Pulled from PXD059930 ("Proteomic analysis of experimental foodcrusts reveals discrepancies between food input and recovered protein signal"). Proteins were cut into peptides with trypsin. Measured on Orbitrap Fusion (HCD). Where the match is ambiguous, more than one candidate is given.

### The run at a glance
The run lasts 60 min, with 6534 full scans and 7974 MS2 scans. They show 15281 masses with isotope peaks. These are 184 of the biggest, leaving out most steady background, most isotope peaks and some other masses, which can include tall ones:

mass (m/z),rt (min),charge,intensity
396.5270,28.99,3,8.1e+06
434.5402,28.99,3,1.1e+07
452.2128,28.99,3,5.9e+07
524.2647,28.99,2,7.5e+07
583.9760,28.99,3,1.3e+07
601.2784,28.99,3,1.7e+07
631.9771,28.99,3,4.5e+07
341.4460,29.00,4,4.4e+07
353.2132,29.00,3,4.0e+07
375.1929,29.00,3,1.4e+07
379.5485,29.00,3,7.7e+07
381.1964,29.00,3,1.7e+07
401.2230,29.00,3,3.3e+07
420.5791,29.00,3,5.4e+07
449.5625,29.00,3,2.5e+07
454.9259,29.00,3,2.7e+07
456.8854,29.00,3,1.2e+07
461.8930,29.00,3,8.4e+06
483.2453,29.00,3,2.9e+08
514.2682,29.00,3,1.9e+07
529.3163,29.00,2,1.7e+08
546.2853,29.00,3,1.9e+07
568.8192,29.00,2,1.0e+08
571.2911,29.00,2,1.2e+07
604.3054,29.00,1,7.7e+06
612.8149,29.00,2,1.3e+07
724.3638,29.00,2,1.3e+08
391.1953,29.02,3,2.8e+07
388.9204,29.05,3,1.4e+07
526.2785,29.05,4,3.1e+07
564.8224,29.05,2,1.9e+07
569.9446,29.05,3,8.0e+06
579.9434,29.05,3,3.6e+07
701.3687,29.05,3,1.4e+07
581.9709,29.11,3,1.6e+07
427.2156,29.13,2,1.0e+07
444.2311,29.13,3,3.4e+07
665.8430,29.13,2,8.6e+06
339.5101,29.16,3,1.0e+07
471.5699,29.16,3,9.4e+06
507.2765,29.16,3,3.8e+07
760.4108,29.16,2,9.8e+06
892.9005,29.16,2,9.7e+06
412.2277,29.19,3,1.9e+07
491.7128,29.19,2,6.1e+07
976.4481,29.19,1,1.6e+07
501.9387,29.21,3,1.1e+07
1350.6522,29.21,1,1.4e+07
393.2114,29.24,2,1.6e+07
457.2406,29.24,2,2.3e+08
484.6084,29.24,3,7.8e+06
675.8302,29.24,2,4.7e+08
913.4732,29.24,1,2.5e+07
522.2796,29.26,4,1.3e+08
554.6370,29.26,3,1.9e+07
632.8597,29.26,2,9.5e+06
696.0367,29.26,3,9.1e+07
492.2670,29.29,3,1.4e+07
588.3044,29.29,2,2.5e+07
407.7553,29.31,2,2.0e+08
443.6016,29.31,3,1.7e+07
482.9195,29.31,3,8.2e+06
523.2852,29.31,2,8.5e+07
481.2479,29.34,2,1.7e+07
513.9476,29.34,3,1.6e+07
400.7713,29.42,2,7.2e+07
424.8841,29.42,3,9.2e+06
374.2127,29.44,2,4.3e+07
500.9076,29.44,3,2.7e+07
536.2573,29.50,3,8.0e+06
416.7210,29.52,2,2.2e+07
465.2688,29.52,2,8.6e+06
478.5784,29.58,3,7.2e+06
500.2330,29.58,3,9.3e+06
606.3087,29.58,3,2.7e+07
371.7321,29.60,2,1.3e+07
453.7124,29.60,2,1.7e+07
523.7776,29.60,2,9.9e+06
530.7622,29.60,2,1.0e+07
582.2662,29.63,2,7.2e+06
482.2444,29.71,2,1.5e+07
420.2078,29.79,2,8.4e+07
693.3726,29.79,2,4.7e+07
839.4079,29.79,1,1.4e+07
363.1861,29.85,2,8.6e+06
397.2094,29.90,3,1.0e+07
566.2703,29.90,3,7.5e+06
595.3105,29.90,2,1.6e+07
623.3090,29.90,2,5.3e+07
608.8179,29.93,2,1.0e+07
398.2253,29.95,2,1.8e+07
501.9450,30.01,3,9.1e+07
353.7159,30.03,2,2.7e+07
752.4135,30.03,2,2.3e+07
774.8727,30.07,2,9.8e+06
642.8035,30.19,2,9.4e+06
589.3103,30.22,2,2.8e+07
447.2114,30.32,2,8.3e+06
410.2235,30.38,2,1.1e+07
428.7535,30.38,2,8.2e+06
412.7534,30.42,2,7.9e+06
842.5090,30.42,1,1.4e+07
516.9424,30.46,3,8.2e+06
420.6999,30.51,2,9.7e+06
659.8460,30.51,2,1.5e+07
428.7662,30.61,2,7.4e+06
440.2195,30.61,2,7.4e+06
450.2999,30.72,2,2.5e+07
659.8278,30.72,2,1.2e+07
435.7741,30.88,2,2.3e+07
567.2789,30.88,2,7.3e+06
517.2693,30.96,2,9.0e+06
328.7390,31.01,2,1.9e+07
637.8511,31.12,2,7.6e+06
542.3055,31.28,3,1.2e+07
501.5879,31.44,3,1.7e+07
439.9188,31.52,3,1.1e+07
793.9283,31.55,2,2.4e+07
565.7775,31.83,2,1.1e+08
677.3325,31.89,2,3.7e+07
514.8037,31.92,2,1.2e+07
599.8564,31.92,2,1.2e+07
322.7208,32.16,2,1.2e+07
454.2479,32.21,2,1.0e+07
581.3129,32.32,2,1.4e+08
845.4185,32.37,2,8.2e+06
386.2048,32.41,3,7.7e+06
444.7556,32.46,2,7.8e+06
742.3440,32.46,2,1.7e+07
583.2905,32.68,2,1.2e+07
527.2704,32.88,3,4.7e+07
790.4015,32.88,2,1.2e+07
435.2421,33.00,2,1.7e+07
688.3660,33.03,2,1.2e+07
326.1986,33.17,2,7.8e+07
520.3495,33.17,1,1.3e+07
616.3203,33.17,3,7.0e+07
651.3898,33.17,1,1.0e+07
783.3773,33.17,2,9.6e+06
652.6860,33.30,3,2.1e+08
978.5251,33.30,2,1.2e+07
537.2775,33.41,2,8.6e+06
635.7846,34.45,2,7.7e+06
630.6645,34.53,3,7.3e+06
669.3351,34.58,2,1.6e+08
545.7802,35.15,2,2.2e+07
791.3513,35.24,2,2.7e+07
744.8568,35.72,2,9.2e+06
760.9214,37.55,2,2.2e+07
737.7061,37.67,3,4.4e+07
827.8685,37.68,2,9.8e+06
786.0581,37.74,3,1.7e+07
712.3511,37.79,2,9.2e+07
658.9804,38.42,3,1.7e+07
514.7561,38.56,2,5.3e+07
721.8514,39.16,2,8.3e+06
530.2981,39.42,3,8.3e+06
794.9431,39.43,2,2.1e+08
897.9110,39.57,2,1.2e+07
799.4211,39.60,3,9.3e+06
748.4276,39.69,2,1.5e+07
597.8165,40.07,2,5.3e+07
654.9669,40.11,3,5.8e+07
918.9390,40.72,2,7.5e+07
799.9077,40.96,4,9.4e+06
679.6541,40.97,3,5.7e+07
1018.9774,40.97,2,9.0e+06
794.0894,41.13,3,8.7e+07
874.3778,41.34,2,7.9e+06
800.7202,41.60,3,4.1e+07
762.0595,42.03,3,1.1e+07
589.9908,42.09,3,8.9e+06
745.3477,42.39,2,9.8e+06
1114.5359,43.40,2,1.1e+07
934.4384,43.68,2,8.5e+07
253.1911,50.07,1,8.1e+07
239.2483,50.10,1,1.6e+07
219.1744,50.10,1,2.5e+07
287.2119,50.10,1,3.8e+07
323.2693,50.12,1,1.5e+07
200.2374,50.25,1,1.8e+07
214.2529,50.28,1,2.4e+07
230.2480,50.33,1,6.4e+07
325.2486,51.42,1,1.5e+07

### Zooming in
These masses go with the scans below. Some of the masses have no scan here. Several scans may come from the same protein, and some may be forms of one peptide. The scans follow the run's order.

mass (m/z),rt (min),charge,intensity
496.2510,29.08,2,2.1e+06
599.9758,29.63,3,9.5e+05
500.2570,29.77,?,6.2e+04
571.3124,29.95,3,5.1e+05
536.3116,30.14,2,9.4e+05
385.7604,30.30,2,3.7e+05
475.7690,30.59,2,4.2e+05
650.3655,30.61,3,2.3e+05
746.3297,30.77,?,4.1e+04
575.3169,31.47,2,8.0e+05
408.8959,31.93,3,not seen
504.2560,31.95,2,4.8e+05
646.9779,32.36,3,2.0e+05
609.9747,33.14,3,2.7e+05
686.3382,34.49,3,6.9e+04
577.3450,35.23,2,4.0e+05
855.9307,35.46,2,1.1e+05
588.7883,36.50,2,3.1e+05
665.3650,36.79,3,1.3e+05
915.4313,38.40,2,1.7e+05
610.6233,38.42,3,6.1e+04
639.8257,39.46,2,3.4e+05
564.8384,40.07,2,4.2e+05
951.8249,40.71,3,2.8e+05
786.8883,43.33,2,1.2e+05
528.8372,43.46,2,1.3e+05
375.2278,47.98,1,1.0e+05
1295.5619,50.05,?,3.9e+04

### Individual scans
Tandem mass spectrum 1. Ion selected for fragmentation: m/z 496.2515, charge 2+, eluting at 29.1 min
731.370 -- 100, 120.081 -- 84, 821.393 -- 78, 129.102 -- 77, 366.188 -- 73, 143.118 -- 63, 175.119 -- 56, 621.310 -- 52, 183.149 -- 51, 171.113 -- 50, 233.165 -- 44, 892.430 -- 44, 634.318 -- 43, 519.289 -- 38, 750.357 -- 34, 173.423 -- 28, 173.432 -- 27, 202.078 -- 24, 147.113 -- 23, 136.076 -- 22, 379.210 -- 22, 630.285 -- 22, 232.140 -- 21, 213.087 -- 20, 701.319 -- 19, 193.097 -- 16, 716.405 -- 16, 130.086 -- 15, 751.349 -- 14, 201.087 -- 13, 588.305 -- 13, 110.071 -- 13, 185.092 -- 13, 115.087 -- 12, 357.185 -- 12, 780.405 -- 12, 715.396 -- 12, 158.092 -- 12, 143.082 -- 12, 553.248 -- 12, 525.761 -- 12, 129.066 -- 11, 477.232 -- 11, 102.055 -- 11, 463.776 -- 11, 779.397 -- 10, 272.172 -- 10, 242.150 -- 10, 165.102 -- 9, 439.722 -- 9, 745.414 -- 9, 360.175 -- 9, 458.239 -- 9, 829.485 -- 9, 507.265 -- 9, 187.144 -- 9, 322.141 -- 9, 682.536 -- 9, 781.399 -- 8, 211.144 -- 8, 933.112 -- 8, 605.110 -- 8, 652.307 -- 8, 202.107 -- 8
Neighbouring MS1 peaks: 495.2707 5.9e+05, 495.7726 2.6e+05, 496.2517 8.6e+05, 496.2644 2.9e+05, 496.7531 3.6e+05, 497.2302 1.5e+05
Proposed sequence: VAAENQFGR 0.99
Assignments:
| m/z | ion |
|---|---|
| 102.055 | imm E |
| 120.081 | imm F |
| 143.118 | a2 |
| 158.092 | y1-17 |
| 171.113 | b2 |
| 175.119 | y1 |
| 232.140 | y2 |
| 242.150 | b3 |
| 379.210 | y3 |
| 507.265 | y4 |
| 621.310 | y5 |
| 750.357 | y6 |
| 821.393 | y7 |
| 892.430 | y8 |

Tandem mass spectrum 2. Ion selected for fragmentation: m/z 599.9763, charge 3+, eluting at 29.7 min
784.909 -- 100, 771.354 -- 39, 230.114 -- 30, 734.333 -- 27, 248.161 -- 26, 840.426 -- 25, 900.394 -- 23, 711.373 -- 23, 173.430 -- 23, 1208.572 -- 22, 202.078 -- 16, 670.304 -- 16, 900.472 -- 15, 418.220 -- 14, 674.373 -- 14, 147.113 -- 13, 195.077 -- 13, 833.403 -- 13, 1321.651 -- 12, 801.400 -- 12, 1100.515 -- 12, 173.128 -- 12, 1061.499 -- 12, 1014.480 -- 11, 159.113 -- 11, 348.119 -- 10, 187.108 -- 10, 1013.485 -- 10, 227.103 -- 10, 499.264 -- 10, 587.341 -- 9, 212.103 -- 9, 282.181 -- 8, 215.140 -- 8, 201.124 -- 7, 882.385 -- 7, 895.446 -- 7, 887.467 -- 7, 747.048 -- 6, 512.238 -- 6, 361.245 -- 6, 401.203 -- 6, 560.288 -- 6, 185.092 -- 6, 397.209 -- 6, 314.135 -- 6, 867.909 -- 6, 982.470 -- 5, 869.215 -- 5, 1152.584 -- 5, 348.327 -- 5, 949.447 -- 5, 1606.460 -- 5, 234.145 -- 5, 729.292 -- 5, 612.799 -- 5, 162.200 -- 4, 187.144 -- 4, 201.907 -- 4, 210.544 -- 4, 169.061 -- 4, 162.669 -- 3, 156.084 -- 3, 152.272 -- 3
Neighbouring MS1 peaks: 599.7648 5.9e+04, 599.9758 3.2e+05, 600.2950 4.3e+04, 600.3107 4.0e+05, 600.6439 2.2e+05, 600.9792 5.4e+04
Proposed sequence: TQFNRPGPPESPEITK 0.99
Assignments:
| m/z | ion |
|---|---|
| 147.113 | y1 |
| 212.103 | b2-18 |
| 230.114 | b2 |
| 248.161 | y2 |
| 314.135 | internal PES |
| 361.245 | y3 |
| 401.203 | b7^2 |
| 418.220 | internal FNR |
| 499.264 | y9^2 |
| 587.341 | y5 |
| 674.373 | y6 |
| 711.373 | y13^2 |
| 784.909 | y14^2 |
| 801.400 | b7 |
| 840.426 | y15-17^2 |
| 900.472 | y8 |

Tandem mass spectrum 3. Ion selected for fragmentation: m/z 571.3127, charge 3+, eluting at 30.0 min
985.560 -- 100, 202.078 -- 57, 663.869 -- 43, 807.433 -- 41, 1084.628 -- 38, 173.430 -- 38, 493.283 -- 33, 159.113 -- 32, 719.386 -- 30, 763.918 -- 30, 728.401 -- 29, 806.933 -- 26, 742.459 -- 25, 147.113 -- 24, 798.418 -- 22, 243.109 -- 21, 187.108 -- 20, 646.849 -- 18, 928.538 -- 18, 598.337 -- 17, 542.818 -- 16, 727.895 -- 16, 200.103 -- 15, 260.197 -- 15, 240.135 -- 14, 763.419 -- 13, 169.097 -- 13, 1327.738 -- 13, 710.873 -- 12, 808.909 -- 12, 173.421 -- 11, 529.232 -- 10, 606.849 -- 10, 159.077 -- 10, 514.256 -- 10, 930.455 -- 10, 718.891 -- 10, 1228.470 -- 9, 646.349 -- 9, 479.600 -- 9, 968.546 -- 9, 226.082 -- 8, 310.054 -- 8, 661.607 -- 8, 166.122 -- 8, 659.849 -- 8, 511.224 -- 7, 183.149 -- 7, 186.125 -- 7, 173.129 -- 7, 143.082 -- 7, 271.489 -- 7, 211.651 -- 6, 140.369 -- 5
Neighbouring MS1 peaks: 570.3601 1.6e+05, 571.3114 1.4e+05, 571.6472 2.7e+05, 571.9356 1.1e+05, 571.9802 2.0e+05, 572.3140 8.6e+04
Proposed sequence: VSAQNQVGWGRPATLK 0.99
Assignments:
| m/z | ion |
|---|---|
| 147.113 | y1 |
| 159.077 | internal SA |
| 159.113 | a2 |
| 169.097 | b2-18 |
| 187.108 | b2 |
| 200.103 | internal AQ |
| 240.135 | b3-18 |
| 243.109 | internal QN |
| 260.197 | y2 |
| 493.283 | y9^2 |
| 542.818 | y10^2 |
| 598.337 | y11-17^2 |
| 606.849 | y11^2 |
| 663.869 | y12^2 |
| 718.891 | y13-18^2 |
| 719.386 | y13-17^2 |
| 727.895 | y13^2 |
| 742.459 | y7 |
| 763.419 | y14^2 |
| 798.418 | y15-17^2 |
| 806.933 | y15^2 |
| 807.433 | y15^2 isotope |
| 928.538 | y8 |
| 985.560 | y9 |
| 1084.628 | y10 |

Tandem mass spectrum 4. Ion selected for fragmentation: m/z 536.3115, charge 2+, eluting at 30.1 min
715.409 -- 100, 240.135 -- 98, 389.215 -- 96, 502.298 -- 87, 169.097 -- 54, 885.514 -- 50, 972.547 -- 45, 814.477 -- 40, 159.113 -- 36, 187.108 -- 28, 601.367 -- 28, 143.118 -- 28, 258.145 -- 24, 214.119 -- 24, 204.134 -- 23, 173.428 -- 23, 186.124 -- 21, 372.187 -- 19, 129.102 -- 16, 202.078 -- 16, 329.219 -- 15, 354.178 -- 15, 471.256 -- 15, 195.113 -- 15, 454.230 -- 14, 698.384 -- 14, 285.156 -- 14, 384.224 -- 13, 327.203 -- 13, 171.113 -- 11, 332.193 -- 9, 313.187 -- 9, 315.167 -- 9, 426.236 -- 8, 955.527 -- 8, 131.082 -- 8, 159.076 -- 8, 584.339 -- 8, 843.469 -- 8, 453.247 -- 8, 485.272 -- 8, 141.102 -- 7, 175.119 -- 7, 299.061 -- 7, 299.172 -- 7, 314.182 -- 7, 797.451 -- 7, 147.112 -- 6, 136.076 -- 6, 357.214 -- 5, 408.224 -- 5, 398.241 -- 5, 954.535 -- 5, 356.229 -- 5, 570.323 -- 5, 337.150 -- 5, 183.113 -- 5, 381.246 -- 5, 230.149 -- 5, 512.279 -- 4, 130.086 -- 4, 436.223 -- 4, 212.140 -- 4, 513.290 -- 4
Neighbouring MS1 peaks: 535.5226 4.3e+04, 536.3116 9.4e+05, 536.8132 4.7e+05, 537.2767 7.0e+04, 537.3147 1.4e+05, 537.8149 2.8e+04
Proposed sequence: VSAVNVIGQGK 0.99
Assignments:
| m/z | ion |
|---|---|
| 129.102 | y1-18 |
| 130.086 | y1-17 |
| 131.082 | internal SA-28 |
| 143.118 | internal AV-28 |
| 147.112 | y1 |
| 159.076 | internal SA |
| 159.113 | a2 |
| 169.097 | b2-18 |
| 171.113 | internal AV |
| 186.124 | y2-18 |
| 187.108 | b2 |
| 204.134 | y2 |
| 214.119 | internal VN |
| 230.149 | a3 |
| 240.135 | b3-18 |
| 258.145 | b3 |
| 285.156 | internal AVN |
| 299.172 | internal IGQ |
| 313.187 | internal VNV |
| 314.182 | y3-18 |
| 315.167 | y3-17 |
| 327.203 | internal NVI |
| 329.219 | a4 |
| 332.193 | y3 |
| 357.214 | b4 |
| 372.187 | y4-17 |
| 384.224 | internal AVNV |
| 389.215 | y4 |
| 398.241 | internal VIGQ |
| 453.247 | b5-18 |
| 454.230 | b5-17 |
| 471.256 | b5 |
| 485.272 | y5-17 |
| 502.298 | y5 |
| 570.323 | b6 |
| 584.339 | y6-17 |
| 601.367 | y6 |
| 698.384 | y7-17 |
| 715.409 | y7 |
| 797.451 | y8-17 |
| 814.477 | y8 |
| 885.514 | y9 |
| 954.535 | y10-18 |
| 955.527 | y10-17 |
| 972.547 | y10 |

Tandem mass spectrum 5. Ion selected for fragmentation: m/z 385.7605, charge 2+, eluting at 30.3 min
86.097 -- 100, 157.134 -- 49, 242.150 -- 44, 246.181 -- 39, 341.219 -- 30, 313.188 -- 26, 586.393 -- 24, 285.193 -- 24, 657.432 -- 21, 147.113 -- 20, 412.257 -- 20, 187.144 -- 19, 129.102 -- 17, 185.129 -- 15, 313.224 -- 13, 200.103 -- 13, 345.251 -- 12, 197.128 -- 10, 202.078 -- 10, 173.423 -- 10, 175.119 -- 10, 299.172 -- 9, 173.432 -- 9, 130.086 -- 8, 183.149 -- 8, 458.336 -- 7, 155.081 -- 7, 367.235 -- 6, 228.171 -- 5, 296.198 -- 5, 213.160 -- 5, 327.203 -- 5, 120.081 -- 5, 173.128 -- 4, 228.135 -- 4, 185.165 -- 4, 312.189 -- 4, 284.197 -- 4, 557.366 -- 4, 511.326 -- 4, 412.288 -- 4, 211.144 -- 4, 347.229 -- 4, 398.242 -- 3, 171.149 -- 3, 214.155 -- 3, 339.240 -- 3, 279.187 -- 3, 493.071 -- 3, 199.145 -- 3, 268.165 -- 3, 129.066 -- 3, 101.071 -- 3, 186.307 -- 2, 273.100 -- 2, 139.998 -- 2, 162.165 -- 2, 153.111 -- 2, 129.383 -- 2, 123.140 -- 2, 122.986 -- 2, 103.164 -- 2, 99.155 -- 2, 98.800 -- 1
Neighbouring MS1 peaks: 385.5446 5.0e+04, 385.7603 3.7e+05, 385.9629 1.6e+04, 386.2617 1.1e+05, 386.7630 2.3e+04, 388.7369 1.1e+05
Proposed sequence: LAGALVVK 0.95
Assignments:
| m/z | ion |
|---|---|
| 86.097 | imm L/I |
| 101.071 | internal AG-28 |
| 129.066 | internal AG |
| 129.102 | y1-18 |
| 130.086 | y1-17 |
| 147.113 | y1 |
| 157.134 | a2 |
| 171.149 | internal VV-28 |
| 185.129 | b2 |
| 185.165 | internal LV-28 |
| 199.145 | internal VV |
| 200.103 | internal AGA |
| 213.160 | internal LV |
| 214.155 | a3 |
| 228.171 | y2-18 |
| 242.150 | b3 |
| 246.181 | y2 |
| 284.197 | internal ALV |
| 285.193 | a4 |
| 313.188 | b4 |
| 341.219 | internal GALV |
| 345.251 | y3 |
| 458.336 | y4 |
| 586.393 | y6 |
| 657.432 | y7 |

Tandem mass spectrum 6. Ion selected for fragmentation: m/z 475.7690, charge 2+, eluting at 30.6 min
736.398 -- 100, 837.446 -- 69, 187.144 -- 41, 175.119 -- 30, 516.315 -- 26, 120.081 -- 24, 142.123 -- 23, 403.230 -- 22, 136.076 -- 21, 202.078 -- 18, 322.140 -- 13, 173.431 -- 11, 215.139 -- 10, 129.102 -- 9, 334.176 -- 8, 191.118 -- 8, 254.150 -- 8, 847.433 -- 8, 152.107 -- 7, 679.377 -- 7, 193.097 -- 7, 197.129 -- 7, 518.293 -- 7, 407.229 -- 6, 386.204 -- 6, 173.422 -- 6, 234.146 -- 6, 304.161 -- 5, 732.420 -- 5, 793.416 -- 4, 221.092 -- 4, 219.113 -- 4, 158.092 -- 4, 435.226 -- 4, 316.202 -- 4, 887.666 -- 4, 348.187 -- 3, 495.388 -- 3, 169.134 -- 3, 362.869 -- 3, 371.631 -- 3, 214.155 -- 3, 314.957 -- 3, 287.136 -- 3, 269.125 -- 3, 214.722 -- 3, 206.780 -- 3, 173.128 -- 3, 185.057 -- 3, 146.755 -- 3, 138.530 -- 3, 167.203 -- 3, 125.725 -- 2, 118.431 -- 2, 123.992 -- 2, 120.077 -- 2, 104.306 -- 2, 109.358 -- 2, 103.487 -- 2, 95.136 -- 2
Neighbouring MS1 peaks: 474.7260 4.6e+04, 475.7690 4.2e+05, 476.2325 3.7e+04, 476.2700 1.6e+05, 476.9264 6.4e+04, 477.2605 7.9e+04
Proposed sequence: LTGYIVER 0.50 / ITGYIVER 0.50
Assignments for the first candidate:
| m/z | ion |
|---|---|
| 136.076 | imm Y |
| 158.092 | y1-17 |
| 175.119 | y1 |
| 187.144 | a2 |
| 193.097 | internal GY-28 |
| 197.129 | b2-18 |
| 215.139 | b2 |
| 221.092 | internal GY |
| 254.150 | b3-18 |
| 287.136 | y2-17 |
| 304.161 | y2 |
| 322.140 | internal TGY |
| 334.176 | internal GYI |
| 386.204 | y3-17 |
| 403.230 | y3 |
| 407.229 | a4 |
| 435.226 | b4 |
| 516.315 | y4 |
| 679.377 | y5 |
| 736.398 | y6 |
| 837.446 | y7 |

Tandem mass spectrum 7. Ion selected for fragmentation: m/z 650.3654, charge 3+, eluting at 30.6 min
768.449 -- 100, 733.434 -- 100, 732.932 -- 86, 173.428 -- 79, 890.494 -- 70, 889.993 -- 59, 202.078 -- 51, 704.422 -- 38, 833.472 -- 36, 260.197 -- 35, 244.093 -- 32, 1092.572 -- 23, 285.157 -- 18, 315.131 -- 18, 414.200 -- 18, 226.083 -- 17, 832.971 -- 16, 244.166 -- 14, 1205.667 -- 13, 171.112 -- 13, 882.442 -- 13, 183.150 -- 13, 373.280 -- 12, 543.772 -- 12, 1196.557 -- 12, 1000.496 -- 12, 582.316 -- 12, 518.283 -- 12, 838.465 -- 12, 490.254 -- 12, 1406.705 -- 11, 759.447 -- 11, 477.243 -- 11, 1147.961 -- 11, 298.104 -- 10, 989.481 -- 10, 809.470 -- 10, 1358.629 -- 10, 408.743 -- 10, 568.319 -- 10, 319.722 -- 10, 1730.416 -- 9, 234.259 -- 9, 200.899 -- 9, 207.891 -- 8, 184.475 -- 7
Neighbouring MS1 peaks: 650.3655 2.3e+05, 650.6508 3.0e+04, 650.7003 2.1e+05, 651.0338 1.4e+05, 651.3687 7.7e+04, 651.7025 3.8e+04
Proposed sequence: AVNEAGPSRPSATAGPIIIK 0.90
Assignments:
| m/z | ion |
|---|---|
| 171.112 | b2 |
| 260.197 | y2 |
| 285.157 | b3 |
| 315.131 | internal NEA |
| 373.280 | y3 |
| 414.200 | b4 |
| 490.254 | b10^2 |
| 704.422 | y14^2 |
| 732.932 | y15^2 |
| 733.434 | y15^2 isotope |
| 759.447 | y16-18^2 |
| 768.449 | y16^2 |
| 832.971 | y17^2 |
| 882.442 | b9 |
| 889.993 | y18^2 |
| 890.494 | y18^2 isotope |

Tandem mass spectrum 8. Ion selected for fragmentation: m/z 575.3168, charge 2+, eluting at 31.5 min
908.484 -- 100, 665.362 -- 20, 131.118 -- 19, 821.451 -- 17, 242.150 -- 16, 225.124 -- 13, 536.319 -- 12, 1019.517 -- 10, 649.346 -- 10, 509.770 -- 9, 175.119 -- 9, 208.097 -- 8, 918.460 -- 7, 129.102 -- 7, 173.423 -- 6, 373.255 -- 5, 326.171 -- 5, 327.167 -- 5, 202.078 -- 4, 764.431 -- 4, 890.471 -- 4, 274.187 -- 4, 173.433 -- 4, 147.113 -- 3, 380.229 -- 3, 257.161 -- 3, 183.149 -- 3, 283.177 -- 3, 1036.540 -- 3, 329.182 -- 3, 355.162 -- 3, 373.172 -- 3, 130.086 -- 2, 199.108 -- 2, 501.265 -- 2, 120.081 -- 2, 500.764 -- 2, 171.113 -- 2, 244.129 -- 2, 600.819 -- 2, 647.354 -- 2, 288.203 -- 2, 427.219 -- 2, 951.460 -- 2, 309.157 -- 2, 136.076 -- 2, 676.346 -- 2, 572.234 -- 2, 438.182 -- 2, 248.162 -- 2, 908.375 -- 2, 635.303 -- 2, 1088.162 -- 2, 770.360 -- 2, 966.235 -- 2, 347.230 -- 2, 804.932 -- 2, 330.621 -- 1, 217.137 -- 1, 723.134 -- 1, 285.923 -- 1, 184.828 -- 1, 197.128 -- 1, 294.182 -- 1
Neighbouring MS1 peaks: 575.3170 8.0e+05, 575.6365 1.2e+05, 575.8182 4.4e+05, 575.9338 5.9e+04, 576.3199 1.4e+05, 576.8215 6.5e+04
Proposed sequence: LQSGVEYVVR 0.99
Assignments:
| m/z | ion |
|---|---|
| 136.076 | imm Y |
| 175.119 | y1 |
| 225.124 | b2-17 |
| 242.150 | b2 |
| 244.129 | internal SGV |
| 257.161 | y2-17 |
| 274.187 | y2 |
| 329.182 | b3 |
| 373.172 | internal SGVE |
| 373.255 | y3 |
| 509.770 | y9-18^2 |
| 536.319 | y4 |
| 647.354 | y5-18 |
| 665.362 | y5 |
| 764.431 | y6 |
| 821.451 | y7 |
| 890.471 | y8-18 |
| 908.484 | y8 |
| 1019.517 | y9-17 |
| 1036.540 | y9 |

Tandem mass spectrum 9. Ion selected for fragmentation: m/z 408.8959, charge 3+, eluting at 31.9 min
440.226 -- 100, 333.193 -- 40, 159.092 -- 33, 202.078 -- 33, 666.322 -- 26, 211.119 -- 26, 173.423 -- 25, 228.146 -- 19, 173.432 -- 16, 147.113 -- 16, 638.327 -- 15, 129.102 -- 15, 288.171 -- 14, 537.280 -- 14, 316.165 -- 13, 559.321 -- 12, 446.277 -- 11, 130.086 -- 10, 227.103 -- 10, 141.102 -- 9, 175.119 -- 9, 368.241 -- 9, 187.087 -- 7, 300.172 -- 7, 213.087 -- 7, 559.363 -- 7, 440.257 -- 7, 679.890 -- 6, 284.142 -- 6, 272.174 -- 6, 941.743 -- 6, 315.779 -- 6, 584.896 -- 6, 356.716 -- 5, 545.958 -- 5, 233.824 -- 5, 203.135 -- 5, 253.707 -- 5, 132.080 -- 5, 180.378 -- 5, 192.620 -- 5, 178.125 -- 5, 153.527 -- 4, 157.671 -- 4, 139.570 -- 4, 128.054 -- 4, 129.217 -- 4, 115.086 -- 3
Proposed sequence: ARPDPEIIWK 0.99
Assignments:
| m/z | ion |
|---|---|
| 129.102 | y1-18 |
| 130.086 | y1-17 |
| 147.113 | y1 |
| 159.092 | imm W |
| 211.119 | b2-17 |
| 213.087 | internal PD |
| 227.103 | internal PE |
| 228.146 | b2 |
| 272.174 | internal IW-28 |
| 300.172 | internal IW |
| 316.165 | y2-17 |
| 333.193 | y2 |
| 440.226 | b4 |
| 446.277 | y3 |
| 537.280 | b5 |
| 559.363 | y4 |
| 638.327 | a6 |
| 666.322 | b6 |

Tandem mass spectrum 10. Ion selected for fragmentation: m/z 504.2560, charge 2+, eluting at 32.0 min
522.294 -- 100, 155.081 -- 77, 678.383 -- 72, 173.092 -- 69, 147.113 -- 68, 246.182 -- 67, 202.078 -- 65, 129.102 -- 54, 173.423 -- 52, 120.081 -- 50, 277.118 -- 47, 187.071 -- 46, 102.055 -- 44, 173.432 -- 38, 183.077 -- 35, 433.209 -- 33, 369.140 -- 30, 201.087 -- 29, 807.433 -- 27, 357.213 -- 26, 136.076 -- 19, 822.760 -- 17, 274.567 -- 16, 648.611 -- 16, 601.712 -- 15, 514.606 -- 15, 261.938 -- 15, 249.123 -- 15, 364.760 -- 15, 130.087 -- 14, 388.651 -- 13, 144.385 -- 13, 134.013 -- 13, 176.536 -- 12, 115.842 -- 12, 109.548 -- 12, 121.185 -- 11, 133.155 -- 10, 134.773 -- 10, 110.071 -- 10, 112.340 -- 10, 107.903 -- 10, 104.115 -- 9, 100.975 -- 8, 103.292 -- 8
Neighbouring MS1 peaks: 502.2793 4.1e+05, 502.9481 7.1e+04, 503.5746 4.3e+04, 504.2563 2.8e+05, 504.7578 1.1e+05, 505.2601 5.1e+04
Proposed sequence: EAEGVFEVK 0.90
Assignments:
| m/z | ion |
|---|---|
| 102.055 | a1 |
| 120.081 | imm F |
| 129.102 | y1-18 |
| 130.087 | y1-17 |
| 147.113 | y1 |
| 173.092 | a2 |
| 183.077 | b2-18 |
| 187.071 | internal EG |
| 201.087 | b2 |
| 246.182 | y2 |
| 249.123 | internal FE-28 |
| 277.118 | internal FE |
| 357.213 | y3-18 |
| 369.140 | b4-18 |
| 433.209 | internal EGVF |
| 522.294 | y4 |
| 678.383 | y6 |
| 807.433 | y7 |

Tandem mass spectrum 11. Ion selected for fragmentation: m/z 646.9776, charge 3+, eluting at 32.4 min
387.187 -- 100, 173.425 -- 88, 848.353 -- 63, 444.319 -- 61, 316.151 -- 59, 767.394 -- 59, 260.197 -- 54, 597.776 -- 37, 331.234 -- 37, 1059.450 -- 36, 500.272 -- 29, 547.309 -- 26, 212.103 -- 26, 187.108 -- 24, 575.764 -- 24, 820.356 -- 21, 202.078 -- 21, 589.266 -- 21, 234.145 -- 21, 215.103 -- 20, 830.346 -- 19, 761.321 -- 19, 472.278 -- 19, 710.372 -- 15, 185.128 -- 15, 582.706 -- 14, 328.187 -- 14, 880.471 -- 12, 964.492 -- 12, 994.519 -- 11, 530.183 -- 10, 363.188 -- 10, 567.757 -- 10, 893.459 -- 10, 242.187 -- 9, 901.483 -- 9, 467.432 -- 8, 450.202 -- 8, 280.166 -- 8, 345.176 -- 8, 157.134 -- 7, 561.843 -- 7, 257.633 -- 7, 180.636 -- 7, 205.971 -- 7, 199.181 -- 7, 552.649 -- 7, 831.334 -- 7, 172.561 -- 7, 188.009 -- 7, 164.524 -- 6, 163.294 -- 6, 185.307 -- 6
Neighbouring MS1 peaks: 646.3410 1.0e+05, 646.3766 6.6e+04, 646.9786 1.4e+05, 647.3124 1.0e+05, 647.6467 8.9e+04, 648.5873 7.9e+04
Proposed sequence: RPDYDGGSPNIGYALESK 0.99
Assignments:
| m/z | ion |
|---|---|
| 234.145 | y2 |
| 345.176 | y3-18 |
| 363.188 | y3 |
| 547.309 | y5 |
| 710.372 | y6 |
| 761.321 | b7 |
| 767.394 | y7 |
| 820.356 | a8 |
| 830.346 | b8-18 |
| 831.334 | b8-17 |
| 848.353 | b8 |
| 880.471 | y8 |
| 994.519 | y9 |
| 1059.450 | b10 |

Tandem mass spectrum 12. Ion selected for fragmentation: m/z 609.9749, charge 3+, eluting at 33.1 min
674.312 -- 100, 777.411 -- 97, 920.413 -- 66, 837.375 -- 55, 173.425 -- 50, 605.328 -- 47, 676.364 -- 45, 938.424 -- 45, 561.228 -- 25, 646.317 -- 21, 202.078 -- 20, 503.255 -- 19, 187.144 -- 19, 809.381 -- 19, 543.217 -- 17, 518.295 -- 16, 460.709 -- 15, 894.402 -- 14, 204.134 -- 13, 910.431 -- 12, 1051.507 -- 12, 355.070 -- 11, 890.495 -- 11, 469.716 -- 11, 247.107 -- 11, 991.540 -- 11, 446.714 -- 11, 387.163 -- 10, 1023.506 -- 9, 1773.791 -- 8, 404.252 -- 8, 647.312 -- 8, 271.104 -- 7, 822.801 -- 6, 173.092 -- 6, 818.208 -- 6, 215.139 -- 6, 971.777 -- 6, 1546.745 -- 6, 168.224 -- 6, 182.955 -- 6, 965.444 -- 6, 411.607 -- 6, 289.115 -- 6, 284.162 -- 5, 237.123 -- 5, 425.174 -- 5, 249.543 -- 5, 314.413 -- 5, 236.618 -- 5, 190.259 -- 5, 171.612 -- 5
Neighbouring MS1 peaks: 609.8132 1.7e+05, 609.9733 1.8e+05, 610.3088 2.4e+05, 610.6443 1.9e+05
Proposed sequence: RDDSSLYTITASNSLGK 0.99
Assignments:
| m/z | ion |
|---|---|
| 173.092 | internal TA |
| 187.144 | internal TI-28 |
| 204.134 | y2 |
| 215.139 | internal TI |
| 271.104 | internal SNS-18 |
| 289.115 | internal SNS |
| 387.163 | b3 |
| 404.252 | y4 |
| 460.709 | b8-18^2 |
| 469.716 | b8^2 |
| 518.295 | y5 |
| 543.217 | b5-18 |
| 561.228 | b5 |
| 605.328 | y6 |
| 646.317 | a6 |
| 674.312 | b6 |
| 676.364 | y7 |
| 777.411 | y8 |
| 809.381 | a7 |
| 837.375 | b7 |
| 890.495 | y9 |
| 910.431 | a8 |
| 920.413 | b8-18 |
| 938.424 | b8 |
| 991.540 | y10 |
| 1023.506 | a9 |
| 1051.507 | b9 |

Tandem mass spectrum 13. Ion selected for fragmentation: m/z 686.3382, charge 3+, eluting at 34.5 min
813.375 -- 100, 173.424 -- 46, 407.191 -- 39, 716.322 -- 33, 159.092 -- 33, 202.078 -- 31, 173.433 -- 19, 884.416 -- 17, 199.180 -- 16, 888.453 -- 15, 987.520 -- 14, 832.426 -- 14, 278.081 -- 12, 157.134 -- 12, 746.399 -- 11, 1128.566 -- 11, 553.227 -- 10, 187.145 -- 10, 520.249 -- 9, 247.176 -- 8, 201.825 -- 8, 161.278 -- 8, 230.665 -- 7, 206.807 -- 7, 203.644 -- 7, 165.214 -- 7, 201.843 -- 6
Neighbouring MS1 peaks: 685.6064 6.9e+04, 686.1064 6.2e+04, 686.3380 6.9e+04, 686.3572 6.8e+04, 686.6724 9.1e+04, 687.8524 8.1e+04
Proposed sequence: IGKEEMTVVWAPPENDGGK 0.90
Assignments:
| m/z | ion |
|---|---|
| 159.092 | imm W |
| 407.191 | y8^2 |
| 553.227 | internal PPEND |
| 716.322 | y7 |
| 813.375 | y8 |
| 884.416 | y9 |
| 888.453 | b8 |
| 987.520 | b9 |

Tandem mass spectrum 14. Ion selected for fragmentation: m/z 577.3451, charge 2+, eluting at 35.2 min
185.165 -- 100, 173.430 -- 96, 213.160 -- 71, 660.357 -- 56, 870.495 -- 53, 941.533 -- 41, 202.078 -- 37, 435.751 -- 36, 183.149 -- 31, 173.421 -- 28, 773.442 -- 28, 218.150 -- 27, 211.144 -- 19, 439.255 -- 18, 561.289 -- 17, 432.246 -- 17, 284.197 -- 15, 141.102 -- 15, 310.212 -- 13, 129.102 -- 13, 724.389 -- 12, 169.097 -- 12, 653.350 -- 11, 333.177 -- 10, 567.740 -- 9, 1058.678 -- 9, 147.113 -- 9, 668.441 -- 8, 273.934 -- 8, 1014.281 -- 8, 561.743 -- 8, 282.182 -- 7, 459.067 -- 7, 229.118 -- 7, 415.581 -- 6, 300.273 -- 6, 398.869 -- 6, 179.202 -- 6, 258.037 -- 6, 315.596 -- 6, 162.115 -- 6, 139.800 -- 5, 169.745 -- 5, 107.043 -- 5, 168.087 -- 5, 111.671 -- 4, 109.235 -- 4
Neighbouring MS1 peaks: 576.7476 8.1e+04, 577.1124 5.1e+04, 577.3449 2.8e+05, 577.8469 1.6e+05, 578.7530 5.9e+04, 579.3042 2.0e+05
Proposed sequence: LVAPIVEVDAK 0.99
Assignments:
| m/z | ion |
|---|---|
| 129.102 | y1-18 |
| 141.102 | internal AP-28 |
| 147.113 | y1 |
| 169.097 | internal AP |
| 183.149 | internal PI-28 |
| 185.165 | a2 |
| 211.144 | internal PI |
| 213.160 | b2 |
| 218.150 | y2 |
| 229.118 | internal VE |
| 282.182 | internal API |
| 284.197 | b3 |
| 310.212 | internal PIV |
| 333.177 | y3 |
| 432.246 | y4 |
| 435.751 | y8^2 |
| 439.255 | internal PIVE |
| 561.289 | y5 |
| 653.350 | internal PIVEVD |
| 660.357 | y6 |
| 773.442 | y7 |
| 870.495 | y8 |
| 941.533 | y9 |

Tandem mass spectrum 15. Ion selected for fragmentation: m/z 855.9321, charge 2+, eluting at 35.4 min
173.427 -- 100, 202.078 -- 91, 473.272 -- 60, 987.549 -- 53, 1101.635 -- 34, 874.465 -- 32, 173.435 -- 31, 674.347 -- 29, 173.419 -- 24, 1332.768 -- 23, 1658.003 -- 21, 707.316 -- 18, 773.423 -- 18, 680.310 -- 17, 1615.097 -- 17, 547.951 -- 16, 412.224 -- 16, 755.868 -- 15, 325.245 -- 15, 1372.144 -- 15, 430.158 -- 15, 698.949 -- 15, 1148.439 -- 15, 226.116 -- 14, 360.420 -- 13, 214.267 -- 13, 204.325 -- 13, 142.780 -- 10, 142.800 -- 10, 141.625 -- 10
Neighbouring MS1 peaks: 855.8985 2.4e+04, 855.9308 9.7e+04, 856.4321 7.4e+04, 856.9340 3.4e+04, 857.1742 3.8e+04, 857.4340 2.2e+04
Proposed sequence: SDSGTYILTVSNPAGTK 0.90
Assignments:
| m/z | ion |
|---|---|
| 430.158 | b5-18 |
| 473.272 | y5 |
| 674.347 | y7 |
| 773.423 | y8 |
| 874.465 | y9 |
| 987.549 | y10 |

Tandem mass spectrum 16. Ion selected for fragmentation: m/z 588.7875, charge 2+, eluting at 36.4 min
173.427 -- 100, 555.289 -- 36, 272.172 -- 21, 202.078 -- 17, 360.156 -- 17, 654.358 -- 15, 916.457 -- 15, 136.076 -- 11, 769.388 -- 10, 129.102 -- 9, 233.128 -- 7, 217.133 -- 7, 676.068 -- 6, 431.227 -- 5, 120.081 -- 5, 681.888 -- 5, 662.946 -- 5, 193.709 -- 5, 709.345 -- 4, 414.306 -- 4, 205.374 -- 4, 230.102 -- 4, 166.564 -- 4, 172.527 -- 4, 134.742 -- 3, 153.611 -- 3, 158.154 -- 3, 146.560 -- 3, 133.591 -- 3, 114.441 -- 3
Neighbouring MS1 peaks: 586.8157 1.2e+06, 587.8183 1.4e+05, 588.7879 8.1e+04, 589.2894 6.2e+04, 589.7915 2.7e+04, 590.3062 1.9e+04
Proposed sequence: YPFDVPGEPR 0.99
Assignments:
| m/z | ion |
|---|---|
| 120.081 | imm F |
| 136.076 | imm Y |
| 233.128 | a2 |
| 272.172 | y2 |
| 360.156 | internal PFD |
| 555.289 | y5 |
| 654.358 | y6 |
| 769.388 | y7 |
| 916.457 | y8 |

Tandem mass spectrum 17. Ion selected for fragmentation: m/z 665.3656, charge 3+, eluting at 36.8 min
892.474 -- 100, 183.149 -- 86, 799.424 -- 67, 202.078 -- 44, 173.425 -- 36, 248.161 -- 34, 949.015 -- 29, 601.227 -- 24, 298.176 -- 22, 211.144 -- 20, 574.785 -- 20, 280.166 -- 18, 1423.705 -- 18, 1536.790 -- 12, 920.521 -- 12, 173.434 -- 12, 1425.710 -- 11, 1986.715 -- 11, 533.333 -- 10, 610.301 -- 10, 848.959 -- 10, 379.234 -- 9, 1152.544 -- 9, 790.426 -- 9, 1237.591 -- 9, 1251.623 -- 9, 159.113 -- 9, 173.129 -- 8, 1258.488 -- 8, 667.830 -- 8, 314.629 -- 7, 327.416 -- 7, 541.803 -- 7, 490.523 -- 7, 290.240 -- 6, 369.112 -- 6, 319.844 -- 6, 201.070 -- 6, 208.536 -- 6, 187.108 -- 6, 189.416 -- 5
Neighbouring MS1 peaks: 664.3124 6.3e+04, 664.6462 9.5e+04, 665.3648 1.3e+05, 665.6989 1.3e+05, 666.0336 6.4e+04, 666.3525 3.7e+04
Proposed sequence: PISVPERPEDLEVTAITK 0.90
Assignments:
| m/z | ion |
|---|---|
| 159.113 | internal SV-28 |
| 183.149 | a2 |
| 187.108 | internal SV |
| 211.144 | b2 |
| 248.161 | y2 |
| 280.166 | b3-18 |
| 298.176 | b3 |
| 379.234 | b4-18 |
| 533.333 | y5 |
| 790.426 | y14-18^2 |
| 799.424 | y14^2 |
| 848.959 | y15^2 |
| 892.474 | y16^2 |
| 949.015 | y17^2 |

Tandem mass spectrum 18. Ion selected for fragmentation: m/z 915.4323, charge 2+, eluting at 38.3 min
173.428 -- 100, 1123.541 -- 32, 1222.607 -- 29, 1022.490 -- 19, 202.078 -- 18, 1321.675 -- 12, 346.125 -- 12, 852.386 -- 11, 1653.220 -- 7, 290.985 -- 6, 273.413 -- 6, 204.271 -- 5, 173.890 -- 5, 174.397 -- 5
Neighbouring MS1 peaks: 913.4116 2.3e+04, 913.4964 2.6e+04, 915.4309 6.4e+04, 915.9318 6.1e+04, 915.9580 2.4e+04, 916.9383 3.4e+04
Proposed sequence: TEDYVVTGLEEGAQYR 0.90
Assignments:
| m/z | ion |
|---|---|
| 346.125 | b3 |
| 852.386 | y7 |
| 1022.490 | y9 |
| 1123.541 | y10 |
| 1222.607 | y11 |
| 1321.675 | y12 |

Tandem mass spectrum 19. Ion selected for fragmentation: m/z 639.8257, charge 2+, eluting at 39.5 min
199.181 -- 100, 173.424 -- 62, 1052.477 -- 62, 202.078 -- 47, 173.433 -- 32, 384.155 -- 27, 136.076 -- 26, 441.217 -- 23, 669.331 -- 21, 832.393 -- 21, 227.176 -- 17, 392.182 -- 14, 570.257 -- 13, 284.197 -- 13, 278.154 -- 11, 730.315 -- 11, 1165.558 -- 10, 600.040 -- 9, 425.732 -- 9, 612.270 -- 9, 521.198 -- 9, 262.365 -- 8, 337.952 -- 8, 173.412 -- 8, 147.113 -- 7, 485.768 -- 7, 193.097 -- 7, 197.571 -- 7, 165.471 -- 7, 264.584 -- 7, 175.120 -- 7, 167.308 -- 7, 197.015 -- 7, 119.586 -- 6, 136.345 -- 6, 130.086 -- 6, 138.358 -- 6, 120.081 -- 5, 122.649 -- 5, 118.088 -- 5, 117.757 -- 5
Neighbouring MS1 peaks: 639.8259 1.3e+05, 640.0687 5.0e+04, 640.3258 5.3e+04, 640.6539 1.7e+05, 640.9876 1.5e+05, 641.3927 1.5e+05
Proposed sequence: LIGYYVEYMK 0.99
Assignments:
| m/z | ion |
|---|---|
| 130.086 | y1-17 |
| 136.076 | imm Y |
| 147.113 | y1 |
| 199.181 | a2 |
| 227.176 | b2 |
| 278.154 | y2 |
| 284.197 | b3 |
| 384.155 | internal GYY |
| 392.182 | internal YVE |
| 441.217 | y3 |
| 570.257 | y4 |
| 669.331 | y5 |
| 832.393 | y6 |
| 1052.477 | y8 |
| 1165.558 | y9 |

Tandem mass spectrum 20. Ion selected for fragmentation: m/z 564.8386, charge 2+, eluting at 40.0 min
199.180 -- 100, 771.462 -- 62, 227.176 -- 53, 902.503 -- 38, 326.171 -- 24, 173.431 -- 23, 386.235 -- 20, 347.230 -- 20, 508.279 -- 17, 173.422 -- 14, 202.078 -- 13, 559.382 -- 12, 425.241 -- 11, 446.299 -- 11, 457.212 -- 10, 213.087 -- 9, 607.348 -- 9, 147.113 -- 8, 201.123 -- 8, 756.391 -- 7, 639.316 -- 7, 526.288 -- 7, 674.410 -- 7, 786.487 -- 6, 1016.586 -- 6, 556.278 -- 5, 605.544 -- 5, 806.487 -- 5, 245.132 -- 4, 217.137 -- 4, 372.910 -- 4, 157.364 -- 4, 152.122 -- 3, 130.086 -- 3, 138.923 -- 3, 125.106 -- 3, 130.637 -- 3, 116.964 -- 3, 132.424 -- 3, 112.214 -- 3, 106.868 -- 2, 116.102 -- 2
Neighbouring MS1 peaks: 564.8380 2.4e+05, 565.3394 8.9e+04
Proposed sequence: IIMPDIVTVK 0.99
Assignments:
| m/z | ion |
|---|---|
| 130.086 | y1-17 |
| 147.113 | y1 |
| 199.180 | a2 |
| 201.123 | internal VT |
| 213.087 | internal PD |
| 217.137 | internal IM-28 |
| 227.176 | b2 |
| 245.132 | internal IM |
| 326.171 | internal PDI |
| 347.230 | y3 |
| 386.235 | y7^2 |
| 425.241 | internal PDIV |
| 446.299 | y4 |
| 457.212 | internal IMPD |
| 526.288 | internal PDIVT |
| 559.382 | y5 |
| 674.410 | y6 |
| 771.462 | y7 |
| 902.503 | y8 |

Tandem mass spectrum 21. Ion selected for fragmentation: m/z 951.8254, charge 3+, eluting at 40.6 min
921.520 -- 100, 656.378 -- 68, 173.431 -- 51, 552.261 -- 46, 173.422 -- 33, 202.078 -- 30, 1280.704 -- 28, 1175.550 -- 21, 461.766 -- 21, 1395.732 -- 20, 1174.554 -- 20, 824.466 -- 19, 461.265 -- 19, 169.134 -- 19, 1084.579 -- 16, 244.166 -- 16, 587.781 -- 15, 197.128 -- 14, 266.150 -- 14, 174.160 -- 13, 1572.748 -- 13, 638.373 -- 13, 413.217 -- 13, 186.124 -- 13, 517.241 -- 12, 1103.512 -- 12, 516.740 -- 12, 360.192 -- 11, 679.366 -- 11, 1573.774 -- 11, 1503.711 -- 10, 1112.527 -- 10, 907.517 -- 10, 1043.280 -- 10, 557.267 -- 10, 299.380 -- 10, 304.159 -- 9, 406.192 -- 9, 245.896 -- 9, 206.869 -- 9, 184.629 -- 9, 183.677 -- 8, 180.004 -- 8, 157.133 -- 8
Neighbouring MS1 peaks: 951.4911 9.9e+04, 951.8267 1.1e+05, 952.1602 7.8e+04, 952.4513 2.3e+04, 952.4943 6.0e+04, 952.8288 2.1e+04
Proposed sequence: AGFGKPSDASNAALAVDPVYPPAPPAFPK isolated at M+1 0.90
Assignments:
| m/z | ion |
|---|---|
| 169.134 | internal PV-28 |
| 186.124 | internal GK |
| 197.128 | internal PV |
| 244.166 | y2 |
| 266.150 | internal PPA |
| 360.192 | internal PVY |
| 413.217 | internal PPAF |
| 461.265 | y9^2 |
| 461.766 | y9^2 isotope |
| 516.740 | b11^2 |
| 517.241 | b11^2 isotope |
| 552.261 | b12^2 |
| 587.781 | b13^2 |
| 656.378 | y6 |
| 824.466 | y8 |
| 921.520 | y9 |
| 1084.579 | y10 |
| 1103.512 | b12 |
| 1174.554 | b13 |
| 1175.550 | b13 isotope |
| 1280.704 | y12 |
| 1395.732 | y13 |

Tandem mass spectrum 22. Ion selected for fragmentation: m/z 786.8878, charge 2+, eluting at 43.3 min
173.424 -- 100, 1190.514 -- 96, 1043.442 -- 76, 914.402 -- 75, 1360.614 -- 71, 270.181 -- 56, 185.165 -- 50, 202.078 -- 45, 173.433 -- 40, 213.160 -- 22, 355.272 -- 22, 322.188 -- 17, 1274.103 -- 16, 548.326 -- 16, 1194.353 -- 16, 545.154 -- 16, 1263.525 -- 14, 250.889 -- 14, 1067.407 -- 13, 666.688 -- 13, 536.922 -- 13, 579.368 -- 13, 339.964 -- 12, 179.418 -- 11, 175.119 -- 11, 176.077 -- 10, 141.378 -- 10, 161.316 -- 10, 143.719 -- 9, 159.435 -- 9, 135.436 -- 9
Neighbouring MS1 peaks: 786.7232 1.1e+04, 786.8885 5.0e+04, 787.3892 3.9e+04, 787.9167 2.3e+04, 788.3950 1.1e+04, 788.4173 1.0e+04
Proposed sequence: VLGLFEGNEYEFR 0.99
Assignments:
| m/z | ion |
|---|---|
| 175.119 | y1 |
| 185.165 | a2 |
| 213.160 | b2 |
| 270.181 | b3 |
| 322.188 | y2 |
| 914.402 | y7 |
| 1043.442 | y8 |
| 1190.514 | y9 |
| 1360.614 | y11 |

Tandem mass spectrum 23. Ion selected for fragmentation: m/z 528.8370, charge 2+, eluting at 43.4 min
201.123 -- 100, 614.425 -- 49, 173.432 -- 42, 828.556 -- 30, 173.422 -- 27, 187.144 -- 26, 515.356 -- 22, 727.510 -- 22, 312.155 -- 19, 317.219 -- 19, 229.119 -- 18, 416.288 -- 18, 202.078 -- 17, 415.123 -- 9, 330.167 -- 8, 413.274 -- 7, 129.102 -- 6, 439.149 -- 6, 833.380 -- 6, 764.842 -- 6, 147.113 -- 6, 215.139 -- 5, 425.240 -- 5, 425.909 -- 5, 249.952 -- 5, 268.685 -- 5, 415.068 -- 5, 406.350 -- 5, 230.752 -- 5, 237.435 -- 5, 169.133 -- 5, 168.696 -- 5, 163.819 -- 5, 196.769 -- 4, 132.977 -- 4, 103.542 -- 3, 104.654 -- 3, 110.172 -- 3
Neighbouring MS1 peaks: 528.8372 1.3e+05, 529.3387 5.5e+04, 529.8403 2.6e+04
Proposed sequence: DLTIVVVGLK 0.99
Assignments:
| m/z | ion |
|---|---|
| 129.102 | y1-18 |
| 147.113 | y1 |
| 187.144 | internal LT-28 |
| 201.123 | a2 |
| 215.139 | internal LT |
| 229.119 | b2 |
| 312.155 | b3-18 |
| 317.219 | y3 |
| 330.167 | b3 |
| 413.274 | internal TIVV |
| 416.288 | y4 |
| 425.240 | b4-18 |
| 515.356 | y5 |
| 614.425 | y6 |
| 727.510 | y7 |
| 828.556 | y8 |

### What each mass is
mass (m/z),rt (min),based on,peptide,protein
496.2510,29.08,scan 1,VAAENQFGR,ttn.2
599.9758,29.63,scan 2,TQFNRPGPPESPEITK,ttn.2
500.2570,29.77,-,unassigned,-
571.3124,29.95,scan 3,VSAQNQVGWGRPATLK,ttn.2
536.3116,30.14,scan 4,VSAVNVIGQGK,ttn.2
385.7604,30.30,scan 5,LAGALVVK,ttn.2
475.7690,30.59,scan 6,LTGYIVER (I or L uncertain),ttn.2
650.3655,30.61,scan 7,AVNEAGPSRPSATAGPIIIK,ttn.2
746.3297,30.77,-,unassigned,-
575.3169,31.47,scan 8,LQSGVEYVVR,ttn.2
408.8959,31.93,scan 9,ARPDPEIIWK,ttn.2
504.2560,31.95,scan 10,EAEGVFEVK,ttn.2
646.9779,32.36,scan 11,RPDYDGGSPNIGYALESK,ttn.2
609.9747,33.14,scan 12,RDDSSLYTITASNSLGK,ttn.2
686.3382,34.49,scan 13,IGKEEMTVVWAPPENDGGK,ttn.2
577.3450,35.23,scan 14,LVAPIVEVDAK,ttn.2
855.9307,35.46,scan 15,SDSGTYILTVSNPAGTK,ttn.2
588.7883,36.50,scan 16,YPFDVPGEPR,ttn.2
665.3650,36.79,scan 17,PISVPERPEDLEVTAITK,ttn.2
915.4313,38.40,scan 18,TEDYVVTGLEEGAQYR,ttn.2
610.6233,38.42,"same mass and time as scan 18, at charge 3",TEDYVVTGLEEGAQYR,ttn.2
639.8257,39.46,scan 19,LIGYYVEYMK,ttn.2
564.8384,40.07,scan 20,IIMPDIVTVK,ttn.2
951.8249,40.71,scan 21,AGFGKPSDASNAALAVDPVYPPAPPAFPK isolated at M+1,ttn.2
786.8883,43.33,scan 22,VLGLFEGNEYEFR,ttn.2
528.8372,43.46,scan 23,DLTIVVVGLK,ttn.2
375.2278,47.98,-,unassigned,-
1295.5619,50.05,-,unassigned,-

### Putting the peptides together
- Scans 1, 2, 3, 4, 5, 6, 7, 8, 9, 10, 11, 12, 13, 14, 15, 16, 17, 18, 19, 20, 21, 22 and 23: 23 peptides of Titin isoform X1 (ttn.2, A0A1S3PNJ9, Salmo salar). These scans cover residues 14419-14438, 14514-14530, 15086-15103, 15165-15175, 15757-15765, 15879-15889, 15950-15966, 16042-16051, 16109-16116, 16138-16150, 16307-16316, 16496-16513, 16579-16586, 16760-16794, 17018-17033, 17296-17305, 17327-17335, 17343-17352, 17528-17537, 17662-17671, 17691-17706 and 18013-18041 of its 31676 residues.